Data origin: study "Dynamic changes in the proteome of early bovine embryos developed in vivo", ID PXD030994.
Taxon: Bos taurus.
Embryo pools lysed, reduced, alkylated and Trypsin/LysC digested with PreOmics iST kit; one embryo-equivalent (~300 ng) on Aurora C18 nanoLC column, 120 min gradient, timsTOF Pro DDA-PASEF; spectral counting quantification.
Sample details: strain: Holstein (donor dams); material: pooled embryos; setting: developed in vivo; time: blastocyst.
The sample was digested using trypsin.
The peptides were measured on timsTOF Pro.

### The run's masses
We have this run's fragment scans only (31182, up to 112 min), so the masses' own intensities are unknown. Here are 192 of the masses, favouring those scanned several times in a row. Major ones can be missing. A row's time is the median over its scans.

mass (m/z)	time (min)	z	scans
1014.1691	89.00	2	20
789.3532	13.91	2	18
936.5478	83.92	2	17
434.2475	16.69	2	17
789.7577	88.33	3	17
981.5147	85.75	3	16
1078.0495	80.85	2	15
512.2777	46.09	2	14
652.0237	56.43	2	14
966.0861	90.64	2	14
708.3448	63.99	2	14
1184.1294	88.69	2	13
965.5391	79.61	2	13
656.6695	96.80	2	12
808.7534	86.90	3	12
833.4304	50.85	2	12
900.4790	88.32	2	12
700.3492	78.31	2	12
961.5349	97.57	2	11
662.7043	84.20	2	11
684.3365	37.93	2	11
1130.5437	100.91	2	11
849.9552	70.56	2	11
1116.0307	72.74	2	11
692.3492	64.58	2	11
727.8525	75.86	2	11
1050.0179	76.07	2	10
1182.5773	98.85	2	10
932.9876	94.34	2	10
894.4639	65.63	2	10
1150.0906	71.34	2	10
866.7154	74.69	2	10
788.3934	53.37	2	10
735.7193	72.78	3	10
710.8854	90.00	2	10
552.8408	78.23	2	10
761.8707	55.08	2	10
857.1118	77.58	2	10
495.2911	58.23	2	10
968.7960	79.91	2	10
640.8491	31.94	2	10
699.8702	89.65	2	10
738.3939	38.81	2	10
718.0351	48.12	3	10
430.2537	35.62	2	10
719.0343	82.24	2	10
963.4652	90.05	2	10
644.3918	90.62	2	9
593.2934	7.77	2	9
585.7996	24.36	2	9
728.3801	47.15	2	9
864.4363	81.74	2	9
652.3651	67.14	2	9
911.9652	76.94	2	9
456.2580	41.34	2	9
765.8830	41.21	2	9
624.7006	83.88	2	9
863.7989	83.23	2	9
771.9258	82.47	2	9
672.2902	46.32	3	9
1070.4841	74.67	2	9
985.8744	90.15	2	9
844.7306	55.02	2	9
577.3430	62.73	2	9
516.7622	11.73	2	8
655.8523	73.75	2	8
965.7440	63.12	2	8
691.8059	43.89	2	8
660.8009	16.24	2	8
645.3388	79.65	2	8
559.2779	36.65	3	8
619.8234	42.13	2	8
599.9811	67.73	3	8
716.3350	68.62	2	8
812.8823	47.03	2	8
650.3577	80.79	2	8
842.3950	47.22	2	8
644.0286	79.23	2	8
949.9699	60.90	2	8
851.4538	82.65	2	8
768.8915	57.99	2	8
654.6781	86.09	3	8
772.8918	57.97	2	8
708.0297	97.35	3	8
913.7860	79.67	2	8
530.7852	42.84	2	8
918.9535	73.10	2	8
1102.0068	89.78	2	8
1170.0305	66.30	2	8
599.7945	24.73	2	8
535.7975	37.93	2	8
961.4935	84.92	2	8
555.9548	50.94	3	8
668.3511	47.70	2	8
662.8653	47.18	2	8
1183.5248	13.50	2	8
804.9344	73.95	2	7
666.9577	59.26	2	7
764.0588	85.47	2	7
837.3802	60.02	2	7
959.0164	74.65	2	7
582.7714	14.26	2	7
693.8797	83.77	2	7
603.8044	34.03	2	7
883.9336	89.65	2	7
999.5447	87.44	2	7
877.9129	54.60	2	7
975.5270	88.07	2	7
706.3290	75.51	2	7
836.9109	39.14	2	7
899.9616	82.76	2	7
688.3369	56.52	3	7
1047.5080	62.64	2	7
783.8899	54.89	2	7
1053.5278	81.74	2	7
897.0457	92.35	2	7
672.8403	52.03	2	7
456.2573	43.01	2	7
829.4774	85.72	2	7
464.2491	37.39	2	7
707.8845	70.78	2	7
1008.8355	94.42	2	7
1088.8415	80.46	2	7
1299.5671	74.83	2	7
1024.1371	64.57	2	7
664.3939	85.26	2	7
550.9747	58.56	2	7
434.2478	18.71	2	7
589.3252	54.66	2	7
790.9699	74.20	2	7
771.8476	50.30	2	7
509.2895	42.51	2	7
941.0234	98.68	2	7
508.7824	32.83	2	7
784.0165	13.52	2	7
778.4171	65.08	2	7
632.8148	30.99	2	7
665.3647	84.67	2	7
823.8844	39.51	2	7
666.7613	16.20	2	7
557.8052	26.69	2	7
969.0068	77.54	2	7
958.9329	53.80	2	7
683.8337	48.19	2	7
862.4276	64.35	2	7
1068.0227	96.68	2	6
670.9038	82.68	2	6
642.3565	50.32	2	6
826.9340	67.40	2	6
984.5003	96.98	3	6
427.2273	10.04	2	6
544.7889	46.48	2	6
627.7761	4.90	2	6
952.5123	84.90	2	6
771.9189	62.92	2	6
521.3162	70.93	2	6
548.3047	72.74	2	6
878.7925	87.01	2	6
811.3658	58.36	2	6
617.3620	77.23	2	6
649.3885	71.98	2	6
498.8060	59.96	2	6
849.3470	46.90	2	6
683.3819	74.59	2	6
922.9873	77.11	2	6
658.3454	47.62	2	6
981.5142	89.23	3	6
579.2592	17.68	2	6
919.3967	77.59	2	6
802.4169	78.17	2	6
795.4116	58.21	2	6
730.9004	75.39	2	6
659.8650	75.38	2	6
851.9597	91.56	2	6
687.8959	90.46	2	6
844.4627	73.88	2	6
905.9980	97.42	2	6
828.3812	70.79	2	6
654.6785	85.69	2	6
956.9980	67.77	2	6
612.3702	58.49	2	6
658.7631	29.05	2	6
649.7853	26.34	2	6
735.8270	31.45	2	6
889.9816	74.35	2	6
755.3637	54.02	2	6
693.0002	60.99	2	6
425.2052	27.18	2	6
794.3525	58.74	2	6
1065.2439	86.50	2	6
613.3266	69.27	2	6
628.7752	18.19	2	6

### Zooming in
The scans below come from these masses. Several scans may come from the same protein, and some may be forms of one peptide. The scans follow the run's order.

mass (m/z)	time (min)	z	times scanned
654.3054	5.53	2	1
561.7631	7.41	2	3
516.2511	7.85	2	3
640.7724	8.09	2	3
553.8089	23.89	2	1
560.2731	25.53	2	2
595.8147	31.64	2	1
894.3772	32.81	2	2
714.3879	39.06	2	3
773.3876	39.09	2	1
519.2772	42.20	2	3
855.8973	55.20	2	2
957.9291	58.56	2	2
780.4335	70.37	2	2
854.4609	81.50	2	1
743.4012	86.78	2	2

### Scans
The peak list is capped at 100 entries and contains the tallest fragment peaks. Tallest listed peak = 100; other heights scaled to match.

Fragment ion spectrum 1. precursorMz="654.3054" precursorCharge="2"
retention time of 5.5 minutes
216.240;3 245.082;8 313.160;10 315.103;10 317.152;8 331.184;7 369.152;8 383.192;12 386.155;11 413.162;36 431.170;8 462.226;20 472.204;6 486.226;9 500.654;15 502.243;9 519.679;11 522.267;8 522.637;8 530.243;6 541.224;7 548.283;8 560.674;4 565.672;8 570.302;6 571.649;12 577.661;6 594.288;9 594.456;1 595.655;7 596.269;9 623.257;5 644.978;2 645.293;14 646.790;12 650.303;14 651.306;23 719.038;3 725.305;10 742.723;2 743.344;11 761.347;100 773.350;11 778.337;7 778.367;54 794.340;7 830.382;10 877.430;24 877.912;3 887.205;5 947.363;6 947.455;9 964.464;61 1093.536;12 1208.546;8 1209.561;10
Proposed peptides: {"VDESVQTSSNNK": "99%"}
Source protein: Cordon-bleu WH2 repeat protein like 1 (COBLL1, A0A3Q1NNE9)
Assigned peaks: 413.162 = b4-H2O, 431.170 = b4, 462.226 = y4, 502.243 = a5, 530.243 = b5, 596.269 = y11-NH3^2+, 645.293 = precursor-H2O^2+, 650.303 = y6, 761.347 = y7-NH3, 778.367 = y7, 877.430 = y8, 947.455 = y9-NH3, 964.464 = y9, 1208.546 = y11

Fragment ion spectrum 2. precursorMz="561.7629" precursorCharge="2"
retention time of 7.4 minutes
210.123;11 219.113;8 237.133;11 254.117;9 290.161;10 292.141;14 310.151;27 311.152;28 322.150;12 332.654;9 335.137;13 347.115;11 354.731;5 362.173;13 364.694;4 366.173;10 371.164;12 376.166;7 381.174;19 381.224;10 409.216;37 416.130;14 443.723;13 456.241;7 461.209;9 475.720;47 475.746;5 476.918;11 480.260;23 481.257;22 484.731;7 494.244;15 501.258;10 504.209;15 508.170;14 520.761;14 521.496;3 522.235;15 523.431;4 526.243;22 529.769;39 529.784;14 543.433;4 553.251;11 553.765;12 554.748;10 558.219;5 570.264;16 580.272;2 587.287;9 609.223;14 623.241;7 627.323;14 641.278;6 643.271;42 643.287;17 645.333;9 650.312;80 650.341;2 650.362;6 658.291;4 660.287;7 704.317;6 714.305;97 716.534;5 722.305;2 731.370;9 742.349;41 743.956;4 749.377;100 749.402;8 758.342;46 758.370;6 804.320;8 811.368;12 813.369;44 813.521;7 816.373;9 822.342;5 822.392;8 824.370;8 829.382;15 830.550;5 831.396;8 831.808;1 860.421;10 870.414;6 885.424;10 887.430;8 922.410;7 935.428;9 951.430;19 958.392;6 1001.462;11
Proposed peptides: {"ATHVAFDSM[+15.9949]K": "99%"}
Source protein: 1-acylglycerol-3-phosphate O-acyltransferase 5 (AGPAT5, A0A3S5ZPU2)
Assigned peaks: 292.141 = b3-H2O, 310.151 = b3, 381.174 = y3, 381.224 = a4, 409.216 = b4, 443.723 = y8-CH4SO^2+, 475.720 = y8^2+, 480.260 = b5, 494.244 = y9-CH4SO^2+, 526.243 = y9^2+, 553.251 = precursor-NH3^2+, 627.323 = b6, 643.271 = y5, 650.312 = y6-CH4SO, 714.305 = y6, 742.349 = b7, 749.377 = y7-CH4SO, 811.368 = b8-H2O, 813.369 = y7, 829.382 = b8, 958.392 = b9-H2O

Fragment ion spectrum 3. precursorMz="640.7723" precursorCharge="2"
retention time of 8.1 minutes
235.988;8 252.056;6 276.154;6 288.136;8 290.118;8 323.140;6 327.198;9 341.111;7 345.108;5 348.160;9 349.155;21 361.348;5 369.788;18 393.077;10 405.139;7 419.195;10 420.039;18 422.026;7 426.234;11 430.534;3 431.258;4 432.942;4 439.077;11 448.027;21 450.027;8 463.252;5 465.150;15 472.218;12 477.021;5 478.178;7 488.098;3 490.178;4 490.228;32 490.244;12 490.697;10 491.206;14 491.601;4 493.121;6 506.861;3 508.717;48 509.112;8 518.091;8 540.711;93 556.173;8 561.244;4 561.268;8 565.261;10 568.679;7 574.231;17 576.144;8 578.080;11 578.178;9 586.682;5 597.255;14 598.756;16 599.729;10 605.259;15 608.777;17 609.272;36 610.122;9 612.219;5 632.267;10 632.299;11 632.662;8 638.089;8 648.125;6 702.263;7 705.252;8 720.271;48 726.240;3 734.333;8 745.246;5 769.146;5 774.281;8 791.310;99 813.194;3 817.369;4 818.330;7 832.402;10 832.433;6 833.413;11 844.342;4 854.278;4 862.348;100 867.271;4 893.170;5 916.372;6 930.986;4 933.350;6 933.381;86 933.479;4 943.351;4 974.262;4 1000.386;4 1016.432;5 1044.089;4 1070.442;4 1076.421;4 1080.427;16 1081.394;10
Proposed peptides: {"SLM[+15.9949]AAADNDGDGK": "99%"}
Source protein: Parvalbumin (OCM, G3MZH8)
Assigned peaks: 348.160 = b3, 419.195 = b4, 426.234 = b5-CH4SO, 472.218 = b5-H2O, 490.228 = b5, 491.206 = y5, 508.717 = y11-CH4SO^2+, 540.711 = y11^2+, 561.268 = b6, 597.255 = y12^2+, 605.259 = y6, 632.267 = precursor-NH3^2+, 702.263 = y7-H2O, 720.271 = y7, 774.281 = y8-NH3, 791.310 = y8, 844.342 = y9-H2O, 862.348 = y9, 916.372 = y10-NH3, 933.381 = y10, 1080.427 = y11

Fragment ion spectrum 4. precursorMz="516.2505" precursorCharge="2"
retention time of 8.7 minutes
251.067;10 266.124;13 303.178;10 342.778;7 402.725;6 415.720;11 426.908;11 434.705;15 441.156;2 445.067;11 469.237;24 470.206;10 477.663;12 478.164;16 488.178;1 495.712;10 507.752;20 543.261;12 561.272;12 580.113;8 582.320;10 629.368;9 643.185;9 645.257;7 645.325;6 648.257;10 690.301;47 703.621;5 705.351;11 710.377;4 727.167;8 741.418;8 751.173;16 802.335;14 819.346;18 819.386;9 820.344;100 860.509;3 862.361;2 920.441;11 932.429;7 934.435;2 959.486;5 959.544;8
Proposed peptides: {"VLEEEEQR": "99%"}
Source protein: L-caldesmon (Q8HYY3)
Assigned peaks: 303.178 = y2, 543.261 = y4-H2O, 561.272 = y4, 690.301 = y5, 802.335 = y6-NH3, 819.346 = y6, 932.429 = y7

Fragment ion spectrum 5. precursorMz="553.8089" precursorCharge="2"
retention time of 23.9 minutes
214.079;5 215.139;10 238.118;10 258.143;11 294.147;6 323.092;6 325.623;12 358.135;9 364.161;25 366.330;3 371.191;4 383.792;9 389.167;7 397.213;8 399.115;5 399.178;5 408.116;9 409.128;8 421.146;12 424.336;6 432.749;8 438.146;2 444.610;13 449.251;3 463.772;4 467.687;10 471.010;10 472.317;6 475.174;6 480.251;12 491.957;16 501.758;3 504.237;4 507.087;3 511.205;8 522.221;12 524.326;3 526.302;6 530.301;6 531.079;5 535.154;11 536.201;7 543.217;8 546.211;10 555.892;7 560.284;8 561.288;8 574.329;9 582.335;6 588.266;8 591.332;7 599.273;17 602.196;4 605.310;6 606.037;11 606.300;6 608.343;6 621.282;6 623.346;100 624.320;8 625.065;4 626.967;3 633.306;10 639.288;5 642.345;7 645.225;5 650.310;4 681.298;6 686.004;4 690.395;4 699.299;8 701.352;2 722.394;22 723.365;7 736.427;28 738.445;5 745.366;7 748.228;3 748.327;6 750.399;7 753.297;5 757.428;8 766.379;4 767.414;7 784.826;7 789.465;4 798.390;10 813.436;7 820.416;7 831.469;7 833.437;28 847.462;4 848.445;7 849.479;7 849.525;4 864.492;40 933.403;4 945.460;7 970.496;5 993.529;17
Proposed peptides: {"LEQLPEHIK": "99%"}
Source protein: Small ribosomal subunit protein uS10m (MRPS10, P82670)
Assigned peaks: 215.139 = a2, 364.161 = internal-PEH, 371.191 = b3, 432.749 = y7^2+, 526.302 = y4, 623.346 = y5, 736.427 = y6, 847.462 = y7-NH3, 864.492 = y7, 993.529 = y8

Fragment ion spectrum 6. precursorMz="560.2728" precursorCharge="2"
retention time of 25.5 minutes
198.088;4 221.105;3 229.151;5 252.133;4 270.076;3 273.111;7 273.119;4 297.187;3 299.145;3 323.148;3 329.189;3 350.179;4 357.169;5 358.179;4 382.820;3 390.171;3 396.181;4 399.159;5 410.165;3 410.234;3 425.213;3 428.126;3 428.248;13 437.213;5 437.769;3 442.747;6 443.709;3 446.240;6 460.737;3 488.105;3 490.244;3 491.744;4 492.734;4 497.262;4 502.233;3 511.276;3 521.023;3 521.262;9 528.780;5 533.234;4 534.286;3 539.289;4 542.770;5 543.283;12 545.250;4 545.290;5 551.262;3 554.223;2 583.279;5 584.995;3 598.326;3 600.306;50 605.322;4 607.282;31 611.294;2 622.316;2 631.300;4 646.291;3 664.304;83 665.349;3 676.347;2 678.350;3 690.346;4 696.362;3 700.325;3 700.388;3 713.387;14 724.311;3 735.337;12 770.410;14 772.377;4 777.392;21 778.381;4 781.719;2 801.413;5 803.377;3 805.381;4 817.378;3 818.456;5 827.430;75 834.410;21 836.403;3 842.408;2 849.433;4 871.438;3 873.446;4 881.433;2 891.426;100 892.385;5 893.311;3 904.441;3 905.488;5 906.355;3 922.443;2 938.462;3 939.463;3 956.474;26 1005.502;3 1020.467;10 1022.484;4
Proposed peptides: {"VEGGLGGM[+15.9949]LDR": "99%"}
Source protein: Hydroxysteroid 17-beta dehydrogenase 1 (HSD17B1, G3MXL9)
Assigned peaks: 273.119 = y2-NH3, 437.213 = y9-H2O^2+, 502.233 = y10-NH3^2+, 533.234 = y4-NH3, 543.283 = y5-CH4SO, 551.262 = precursor-H2O^2+, 600.306 = y6-CH4SO, 607.282 = y5, 646.291 = y6-H2O, 664.304 = y6, 713.387 = y7-CH4SO, 770.410 = y8-CH4SO, 777.392 = y7, 817.378 = y8-NH3, 827.430 = y9-CH4SO, 834.410 = y8, 881.433 = b10-CH4SO, 891.426 = y9, 956.474 = y10-CH4SO, 1020.467 = y10

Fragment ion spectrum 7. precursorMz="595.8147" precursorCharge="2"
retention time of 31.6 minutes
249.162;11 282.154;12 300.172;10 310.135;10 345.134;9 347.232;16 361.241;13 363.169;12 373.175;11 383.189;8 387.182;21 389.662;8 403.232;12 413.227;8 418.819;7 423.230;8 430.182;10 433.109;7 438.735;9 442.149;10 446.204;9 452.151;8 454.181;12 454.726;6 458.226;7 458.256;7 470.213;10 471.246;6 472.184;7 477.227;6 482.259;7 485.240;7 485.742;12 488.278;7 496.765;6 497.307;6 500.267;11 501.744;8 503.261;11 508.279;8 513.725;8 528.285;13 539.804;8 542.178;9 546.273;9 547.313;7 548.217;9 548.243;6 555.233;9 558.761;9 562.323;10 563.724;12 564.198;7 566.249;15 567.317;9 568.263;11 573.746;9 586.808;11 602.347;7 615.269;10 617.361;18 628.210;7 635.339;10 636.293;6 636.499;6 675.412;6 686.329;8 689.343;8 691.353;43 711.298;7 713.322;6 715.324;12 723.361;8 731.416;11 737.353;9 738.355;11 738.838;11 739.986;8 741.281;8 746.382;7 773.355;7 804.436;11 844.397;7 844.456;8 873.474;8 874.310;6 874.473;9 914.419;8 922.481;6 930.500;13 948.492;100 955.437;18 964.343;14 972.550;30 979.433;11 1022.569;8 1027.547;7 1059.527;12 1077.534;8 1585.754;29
Proposed peptides: {"LEGSLGSEALSK": "99%"}
Source protein: Nuclear receptor 2C2-associated protein (NR2C2AP, Q58DU8)
Assigned peaks: 347.232 = y3, 387.182 = b4, 482.259 = b5-H2O, 500.267 = b5, 547.313 = y5, 586.808 = precursor-H2O^2+, 691.353 = y7, 773.355 = b8, 804.436 = y8, 844.397 = b9, 873.474 = y9-H2O, 874.473 = y9-H2O 13C, 930.500 = y10-H2O, 948.492 = y10, 1059.527 = y11-H2O, 1077.534 = y11

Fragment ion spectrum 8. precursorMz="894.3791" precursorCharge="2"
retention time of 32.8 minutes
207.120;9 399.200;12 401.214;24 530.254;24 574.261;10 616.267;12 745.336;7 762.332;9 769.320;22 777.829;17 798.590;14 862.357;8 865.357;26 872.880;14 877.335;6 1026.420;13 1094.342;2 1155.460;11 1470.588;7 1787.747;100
Proposed peptides: {"YAIGNNEYGEM[+15.9949]EPER": "90%"}
Source protein: [Pyruvate dehydrogenase [acetyl-transferring]]-phosphatase 2, mitochondrial (PDP2, G3N1T9)
Assigned peaks: 399.200 = internal-IGNN, 401.214 = y3, 530.254 = y4, 616.267 = b6-NH3, 762.332 = b7, 1026.420 = y8, 1155.460 = y9, 1787.747 = precursor

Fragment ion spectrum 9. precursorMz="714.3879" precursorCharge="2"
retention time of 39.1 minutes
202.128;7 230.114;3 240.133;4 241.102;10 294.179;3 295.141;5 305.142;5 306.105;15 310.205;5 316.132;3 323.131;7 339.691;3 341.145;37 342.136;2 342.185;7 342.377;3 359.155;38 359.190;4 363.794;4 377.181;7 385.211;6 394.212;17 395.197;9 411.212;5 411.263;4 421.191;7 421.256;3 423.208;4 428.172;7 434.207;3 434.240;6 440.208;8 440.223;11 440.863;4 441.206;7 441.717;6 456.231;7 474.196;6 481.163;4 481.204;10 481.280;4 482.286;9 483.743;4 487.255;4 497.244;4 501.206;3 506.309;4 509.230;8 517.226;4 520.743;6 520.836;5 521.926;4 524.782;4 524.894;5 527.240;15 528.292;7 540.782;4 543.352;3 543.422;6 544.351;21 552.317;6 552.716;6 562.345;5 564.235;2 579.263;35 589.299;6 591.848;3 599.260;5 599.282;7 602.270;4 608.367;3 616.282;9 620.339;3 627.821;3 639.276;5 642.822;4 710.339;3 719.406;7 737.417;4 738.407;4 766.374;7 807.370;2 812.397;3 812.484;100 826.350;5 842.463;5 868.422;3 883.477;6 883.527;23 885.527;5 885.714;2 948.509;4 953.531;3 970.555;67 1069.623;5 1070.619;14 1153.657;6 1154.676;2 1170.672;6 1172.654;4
Proposed peptides: {"EQTVSAPATPLVSK": "90%"}
Source protein: Cordon-bleu WH2 repeat protein like 1 (COBLL1, A0A3Q1NNE9)
Assigned peaks: 230.114 = a2, 240.133 = internal-APA, 341.145 = b3-H2O, 359.155 = b3, 359.190 = internal-TVSA, 411.263 = internal-TPLV, 440.208 = b4-H2O, 527.240 = b5-H2O, 543.352 = y5, 599.260 = b6-NH3, 766.374 = b8-H2O, 812.484 = y8, 883.527 = y9, 953.531 = y10-NH3, 970.555 = y10, 1069.623 = y11, 1153.657 = y12-NH3, 1170.672 = y12

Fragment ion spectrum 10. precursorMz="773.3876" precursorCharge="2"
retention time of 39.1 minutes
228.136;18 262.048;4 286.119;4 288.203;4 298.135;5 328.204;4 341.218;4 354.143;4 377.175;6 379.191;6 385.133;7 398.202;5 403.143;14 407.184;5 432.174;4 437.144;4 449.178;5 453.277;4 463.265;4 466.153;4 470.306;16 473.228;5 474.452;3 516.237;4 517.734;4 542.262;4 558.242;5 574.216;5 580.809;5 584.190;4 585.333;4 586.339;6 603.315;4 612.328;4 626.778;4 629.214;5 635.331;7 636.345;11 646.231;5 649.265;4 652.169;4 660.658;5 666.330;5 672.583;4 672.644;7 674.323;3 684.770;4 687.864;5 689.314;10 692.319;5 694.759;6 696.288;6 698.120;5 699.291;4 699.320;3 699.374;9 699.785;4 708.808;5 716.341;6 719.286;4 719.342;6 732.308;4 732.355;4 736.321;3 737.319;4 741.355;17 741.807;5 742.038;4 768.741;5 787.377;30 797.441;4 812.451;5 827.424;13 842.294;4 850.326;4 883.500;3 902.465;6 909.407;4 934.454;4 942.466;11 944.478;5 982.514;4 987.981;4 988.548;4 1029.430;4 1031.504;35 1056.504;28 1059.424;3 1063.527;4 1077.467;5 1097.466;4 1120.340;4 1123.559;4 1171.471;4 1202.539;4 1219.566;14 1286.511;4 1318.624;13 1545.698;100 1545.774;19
Proposed peptides: {"INVYNDQNDPVVR": "99%"}
Source protein: Phospholipid-transporting ATPase (ATP11A, A0A3Q1M9T8)
Assigned peaks: 228.136 = b2, 453.277 = y4-NH3, 470.306 = y4, 585.333 = y5, 699.374 = y6, 719.342 = b6, 827.424 = y7, 942.466 = y8, 1056.504 = y9, 1059.424 = b9-NH3, 1202.539 = y10-NH3, 1219.566 = y10, 1318.624 = y11

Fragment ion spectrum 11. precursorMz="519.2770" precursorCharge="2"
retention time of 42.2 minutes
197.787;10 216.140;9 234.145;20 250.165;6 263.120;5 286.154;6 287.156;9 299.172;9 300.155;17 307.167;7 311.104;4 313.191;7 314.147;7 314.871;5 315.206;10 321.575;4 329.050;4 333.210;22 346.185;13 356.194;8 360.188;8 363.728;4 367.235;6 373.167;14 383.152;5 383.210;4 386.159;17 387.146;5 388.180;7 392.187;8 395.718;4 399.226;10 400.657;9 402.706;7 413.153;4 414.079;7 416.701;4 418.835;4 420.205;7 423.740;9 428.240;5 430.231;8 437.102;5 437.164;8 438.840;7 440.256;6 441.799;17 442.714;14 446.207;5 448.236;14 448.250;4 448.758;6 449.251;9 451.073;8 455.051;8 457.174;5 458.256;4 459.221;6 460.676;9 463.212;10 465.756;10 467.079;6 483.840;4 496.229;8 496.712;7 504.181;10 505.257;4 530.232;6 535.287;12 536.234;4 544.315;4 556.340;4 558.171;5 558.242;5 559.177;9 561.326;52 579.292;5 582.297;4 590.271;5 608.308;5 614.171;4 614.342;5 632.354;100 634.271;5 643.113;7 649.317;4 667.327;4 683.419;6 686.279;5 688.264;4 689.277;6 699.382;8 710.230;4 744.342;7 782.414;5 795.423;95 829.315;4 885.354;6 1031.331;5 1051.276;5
Proposed peptides: {"ELYAIDVSK": "99%"}
Source protein: Cordon-bleu WH2 repeat protein like 1 (COBLL1, A0A3Q1NNE9)
Assigned peaks: 234.145 = y2, 300.155 = internal-AID, 315.206 = y3-H2O, 333.210 = y3, 388.180 = b3-H2O, 430.231 = y4-H2O, 448.236 = y4, 459.221 = b4-H2O, 463.212 = internal-YAID, 561.326 = y5, 614.342 = y6-H2O, 632.354 = y6, 795.423 = y7

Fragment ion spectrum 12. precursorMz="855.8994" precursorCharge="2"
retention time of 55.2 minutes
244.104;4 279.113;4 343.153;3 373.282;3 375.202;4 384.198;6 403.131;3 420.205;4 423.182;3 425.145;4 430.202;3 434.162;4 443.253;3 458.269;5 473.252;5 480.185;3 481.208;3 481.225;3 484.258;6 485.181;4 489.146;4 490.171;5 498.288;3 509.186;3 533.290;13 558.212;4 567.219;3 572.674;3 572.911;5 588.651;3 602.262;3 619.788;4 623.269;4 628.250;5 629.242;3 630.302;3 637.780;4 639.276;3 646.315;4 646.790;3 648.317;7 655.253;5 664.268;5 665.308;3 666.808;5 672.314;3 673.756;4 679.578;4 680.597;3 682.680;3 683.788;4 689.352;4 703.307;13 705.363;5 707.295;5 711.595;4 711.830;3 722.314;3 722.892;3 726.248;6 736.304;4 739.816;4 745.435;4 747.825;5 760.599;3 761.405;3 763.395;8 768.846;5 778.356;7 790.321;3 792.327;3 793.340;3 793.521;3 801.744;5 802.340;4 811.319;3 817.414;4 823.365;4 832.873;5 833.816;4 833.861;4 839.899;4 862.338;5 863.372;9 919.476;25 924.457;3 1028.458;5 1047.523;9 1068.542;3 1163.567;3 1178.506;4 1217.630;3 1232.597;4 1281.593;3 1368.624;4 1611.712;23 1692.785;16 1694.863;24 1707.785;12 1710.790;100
Proposed peptides: {"VGWSSM[+15.9949]QASLDLGTDK": "99%"}
Source protein: ATP-dependent RNA helicase DDX1 (DDX1, Q0IIK5)
Assigned peaks: 420.205 = y4, 430.202 = b4, 533.290 = y5, 630.302 = y6-H2O, 648.317 = y6, 664.268 = b6, 761.405 = y7, 768.846 = y14-H2O^2+, 792.327 = b7, 863.372 = b8, 919.476 = y9, 1047.523 = y10, 1178.506 = b11, 1281.593 = y12, 1368.624 = y13, 1611.712 = y15, 1710.790 = precursor

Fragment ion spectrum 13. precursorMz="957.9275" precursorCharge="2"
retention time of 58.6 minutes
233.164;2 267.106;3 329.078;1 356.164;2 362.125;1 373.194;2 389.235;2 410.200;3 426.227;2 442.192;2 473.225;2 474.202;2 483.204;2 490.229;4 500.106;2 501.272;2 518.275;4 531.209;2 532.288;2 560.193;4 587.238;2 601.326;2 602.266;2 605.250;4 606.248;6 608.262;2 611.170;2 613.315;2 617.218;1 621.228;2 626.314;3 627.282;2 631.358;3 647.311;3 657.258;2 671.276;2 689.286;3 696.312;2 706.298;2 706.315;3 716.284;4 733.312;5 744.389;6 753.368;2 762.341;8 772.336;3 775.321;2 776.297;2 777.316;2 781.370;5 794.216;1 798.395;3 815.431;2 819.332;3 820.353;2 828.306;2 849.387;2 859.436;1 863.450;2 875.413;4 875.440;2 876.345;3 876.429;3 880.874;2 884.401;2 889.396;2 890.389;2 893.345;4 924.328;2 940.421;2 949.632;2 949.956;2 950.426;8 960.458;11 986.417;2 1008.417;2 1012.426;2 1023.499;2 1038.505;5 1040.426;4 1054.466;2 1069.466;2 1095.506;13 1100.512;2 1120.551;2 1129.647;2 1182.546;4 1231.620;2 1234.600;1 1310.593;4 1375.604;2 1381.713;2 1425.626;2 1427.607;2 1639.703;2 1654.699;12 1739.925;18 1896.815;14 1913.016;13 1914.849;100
Proposed peptides: {"FIDNDQSGYLDEEELK": "99%"}
Source protein: Parvalbumin (OCM, G3MZH8)
Assigned peaks: 233.164 = a2, 389.235 = y3, 490.229 = b4, 518.275 = y4, 587.238 = b5-H2O, 605.250 = b5, 647.311 = y5, 716.284 = b6-NH3, 733.312 = b6, 762.341 = y6, 819.332 = y14-NH3^2+, 820.353 = b7, 875.440 = y7, 884.401 = y15^2+, 1012.426 = a9, 1038.505 = y8, 1040.426 = b9, 1095.506 = y9, 1182.546 = y10, 1310.593 = y11, 1425.626 = y12, 1654.699 = y14, 1914.849 = precursor

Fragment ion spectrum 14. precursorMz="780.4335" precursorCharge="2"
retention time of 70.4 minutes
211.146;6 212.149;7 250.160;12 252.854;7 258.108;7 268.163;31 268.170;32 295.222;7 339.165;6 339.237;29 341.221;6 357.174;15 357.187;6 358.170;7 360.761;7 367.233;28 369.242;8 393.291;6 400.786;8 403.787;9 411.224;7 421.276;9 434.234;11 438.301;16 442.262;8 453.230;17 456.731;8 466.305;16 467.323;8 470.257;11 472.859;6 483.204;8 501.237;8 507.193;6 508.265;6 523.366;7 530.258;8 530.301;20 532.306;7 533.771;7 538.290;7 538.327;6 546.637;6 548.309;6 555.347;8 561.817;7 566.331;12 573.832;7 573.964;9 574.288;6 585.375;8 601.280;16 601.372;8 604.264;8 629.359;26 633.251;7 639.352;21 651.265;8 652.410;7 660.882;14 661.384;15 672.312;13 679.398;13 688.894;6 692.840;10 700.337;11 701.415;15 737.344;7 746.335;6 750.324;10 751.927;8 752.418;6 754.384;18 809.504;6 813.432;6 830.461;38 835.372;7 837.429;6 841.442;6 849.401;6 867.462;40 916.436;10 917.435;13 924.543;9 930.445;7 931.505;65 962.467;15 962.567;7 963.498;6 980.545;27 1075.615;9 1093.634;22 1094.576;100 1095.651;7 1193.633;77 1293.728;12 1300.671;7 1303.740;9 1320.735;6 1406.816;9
Proposed peptides: {"GPLVVYTEEQLALK": "99%"}
Source protein: Cordon-bleu WH2 repeat protein like 1 (COBLL1, A0A3Q1NNE9)
Assigned peaks: 250.160 = b3-H2O, 268.163 = b3, 339.237 = a4, 367.233 = b4, 466.305 = b5, 555.347 = y5-NH3, 601.372 = a6, 629.359 = b6, 701.415 = y6, 751.927 = y13^2+, 813.432 = y7-NH3, 830.461 = y7, 841.442 = b8-H2O, 931.505 = y8, 1094.576 = y9, 1193.633 = y10, 1300.671 = b12

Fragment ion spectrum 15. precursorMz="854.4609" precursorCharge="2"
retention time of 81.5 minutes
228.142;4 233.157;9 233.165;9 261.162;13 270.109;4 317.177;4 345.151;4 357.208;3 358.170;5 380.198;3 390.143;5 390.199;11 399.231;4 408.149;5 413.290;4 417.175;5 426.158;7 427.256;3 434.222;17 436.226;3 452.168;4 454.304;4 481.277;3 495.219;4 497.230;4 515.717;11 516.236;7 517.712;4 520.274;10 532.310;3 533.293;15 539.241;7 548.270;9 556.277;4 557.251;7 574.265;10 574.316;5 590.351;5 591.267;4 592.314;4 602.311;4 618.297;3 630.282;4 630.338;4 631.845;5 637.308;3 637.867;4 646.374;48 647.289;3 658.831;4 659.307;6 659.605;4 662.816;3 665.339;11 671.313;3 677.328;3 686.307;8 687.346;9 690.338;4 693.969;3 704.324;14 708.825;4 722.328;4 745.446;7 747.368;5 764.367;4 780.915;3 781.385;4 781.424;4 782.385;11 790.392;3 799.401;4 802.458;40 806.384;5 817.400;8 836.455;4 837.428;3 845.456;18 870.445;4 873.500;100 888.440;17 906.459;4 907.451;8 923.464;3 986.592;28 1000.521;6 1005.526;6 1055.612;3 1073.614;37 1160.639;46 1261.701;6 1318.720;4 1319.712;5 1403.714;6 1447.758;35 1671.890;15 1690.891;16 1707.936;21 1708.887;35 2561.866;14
Proposed peptides: {"FLEGTSSIAGVLVDATK": "99%"}
Source protein: Plectin (PLEC, A0A3Q1MRS3)
Assigned peaks: 233.165 = a2, 261.162 = b2, 390.199 = b3, 427.256 = internal-VLVD, 434.222 = y4, 520.274 = a5, 533.293 = y5, 548.270 = b5, 646.374 = y6, 704.324 = b7-H2O, 722.328 = b7, 745.446 = y7, 780.915 = y16^2+, 802.458 = y8, 817.400 = b8-H2O, 845.456 = precursor-H2O^2+, 873.500 = y9, 888.440 = b9-H2O, 906.459 = b9, 986.592 = y10, 1055.612 = y11-H2O, 1073.614 = y11, 1160.639 = y12, 1261.701 = y13, 1318.720 = y14, 1319.712 = y14 13C, 1447.758 = y15

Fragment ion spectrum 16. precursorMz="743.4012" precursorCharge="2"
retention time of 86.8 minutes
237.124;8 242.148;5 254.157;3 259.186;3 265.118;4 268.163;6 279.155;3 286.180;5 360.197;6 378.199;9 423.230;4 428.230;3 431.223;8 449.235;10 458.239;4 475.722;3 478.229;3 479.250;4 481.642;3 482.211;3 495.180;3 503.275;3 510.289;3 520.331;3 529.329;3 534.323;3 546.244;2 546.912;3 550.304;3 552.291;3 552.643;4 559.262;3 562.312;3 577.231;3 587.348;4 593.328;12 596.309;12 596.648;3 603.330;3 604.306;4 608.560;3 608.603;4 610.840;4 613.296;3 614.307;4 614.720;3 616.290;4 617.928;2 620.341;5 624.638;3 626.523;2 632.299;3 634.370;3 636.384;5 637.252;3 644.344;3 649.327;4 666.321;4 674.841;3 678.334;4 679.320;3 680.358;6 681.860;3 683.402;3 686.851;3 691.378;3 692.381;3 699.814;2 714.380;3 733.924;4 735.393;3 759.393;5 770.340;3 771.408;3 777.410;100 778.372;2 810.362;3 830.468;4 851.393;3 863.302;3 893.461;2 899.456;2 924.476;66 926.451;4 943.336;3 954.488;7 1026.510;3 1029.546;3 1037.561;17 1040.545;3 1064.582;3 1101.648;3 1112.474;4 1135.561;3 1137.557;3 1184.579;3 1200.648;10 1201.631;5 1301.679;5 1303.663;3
Proposed peptides: {"AITYLFPSGLFEK": "99%"}
Source protein: Small ribosomal subunit protein uS9m (MRPS9, Q58DQ5)
Assigned peaks: 237.124 = internal-TY-CO, 265.118 = internal-TY, 268.163 = b3-H2O, 286.180 = b3, 378.199 = internal-ITY, 423.230 = y3, 431.223 = b4-H2O, 449.235 = b4, 510.289 = y9-H2O^2+, 534.323 = a5, 562.312 = b5, 593.328 = y5, 680.358 = y6, 691.378 = b6-H2O, 759.393 = y7-H2O, 777.410 = y7, 893.461 = b8, 924.476 = y8, 1037.561 = y9, 1200.648 = y10, 1301.679 = y11

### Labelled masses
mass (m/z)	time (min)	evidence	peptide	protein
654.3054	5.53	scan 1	VDESVQTSSNNK	COBLL1
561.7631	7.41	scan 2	ATHVAFDSM[+15.9949]K	AGPAT5
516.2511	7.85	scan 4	VLEEEEQR	L-caldesmon (Q8HYY3)
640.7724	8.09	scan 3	SLM[+15.9949]AAADNDGDGK	OCM
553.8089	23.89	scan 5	LEQLPEHIK	MRPS10
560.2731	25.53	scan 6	VEGGLGGM[+15.9949]LDR	HSD17B1
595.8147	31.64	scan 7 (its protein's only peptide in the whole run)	LEGSLGSEALSK	NR2C2AP (rests on one peptide)
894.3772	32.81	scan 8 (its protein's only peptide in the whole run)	YAIGNNEYGEM[+15.9949]EPER	PDP2 (rests on one peptide)
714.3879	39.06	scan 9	EQTVSAPATPLVSK	COBLL1
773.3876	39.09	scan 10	INVYNDQNDPVVR	ATP11A
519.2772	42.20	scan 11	ELYAIDVSK	COBLL1
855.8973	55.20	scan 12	VGWSSM[+15.9949]QASLDLGTDK	DDX1
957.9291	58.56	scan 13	FIDNDQSGYLDEEELK	OCM
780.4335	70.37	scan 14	GPLVVYTEEQLALK	COBLL1
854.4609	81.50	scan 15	FLEGTSSIAGVLVDATK	PLEC
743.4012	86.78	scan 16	AITYLFPSGLFEK	MRPS9

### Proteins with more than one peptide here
- Scans 1, 9, 11 and 14: 4 peptides of Cordon-bleu WH2 repeat protein like 1 (COBLL1, A0A3Q1NNE9). These scans cover residues 240-248, 293-306, 706-717 and 740-753 of its 1213 residues.
- Scans 3 and 13: 2 peptides of Parvalbumin (OCM, G3MZH8). These scans cover residues 50-65 and 85-97 of its 109 residues.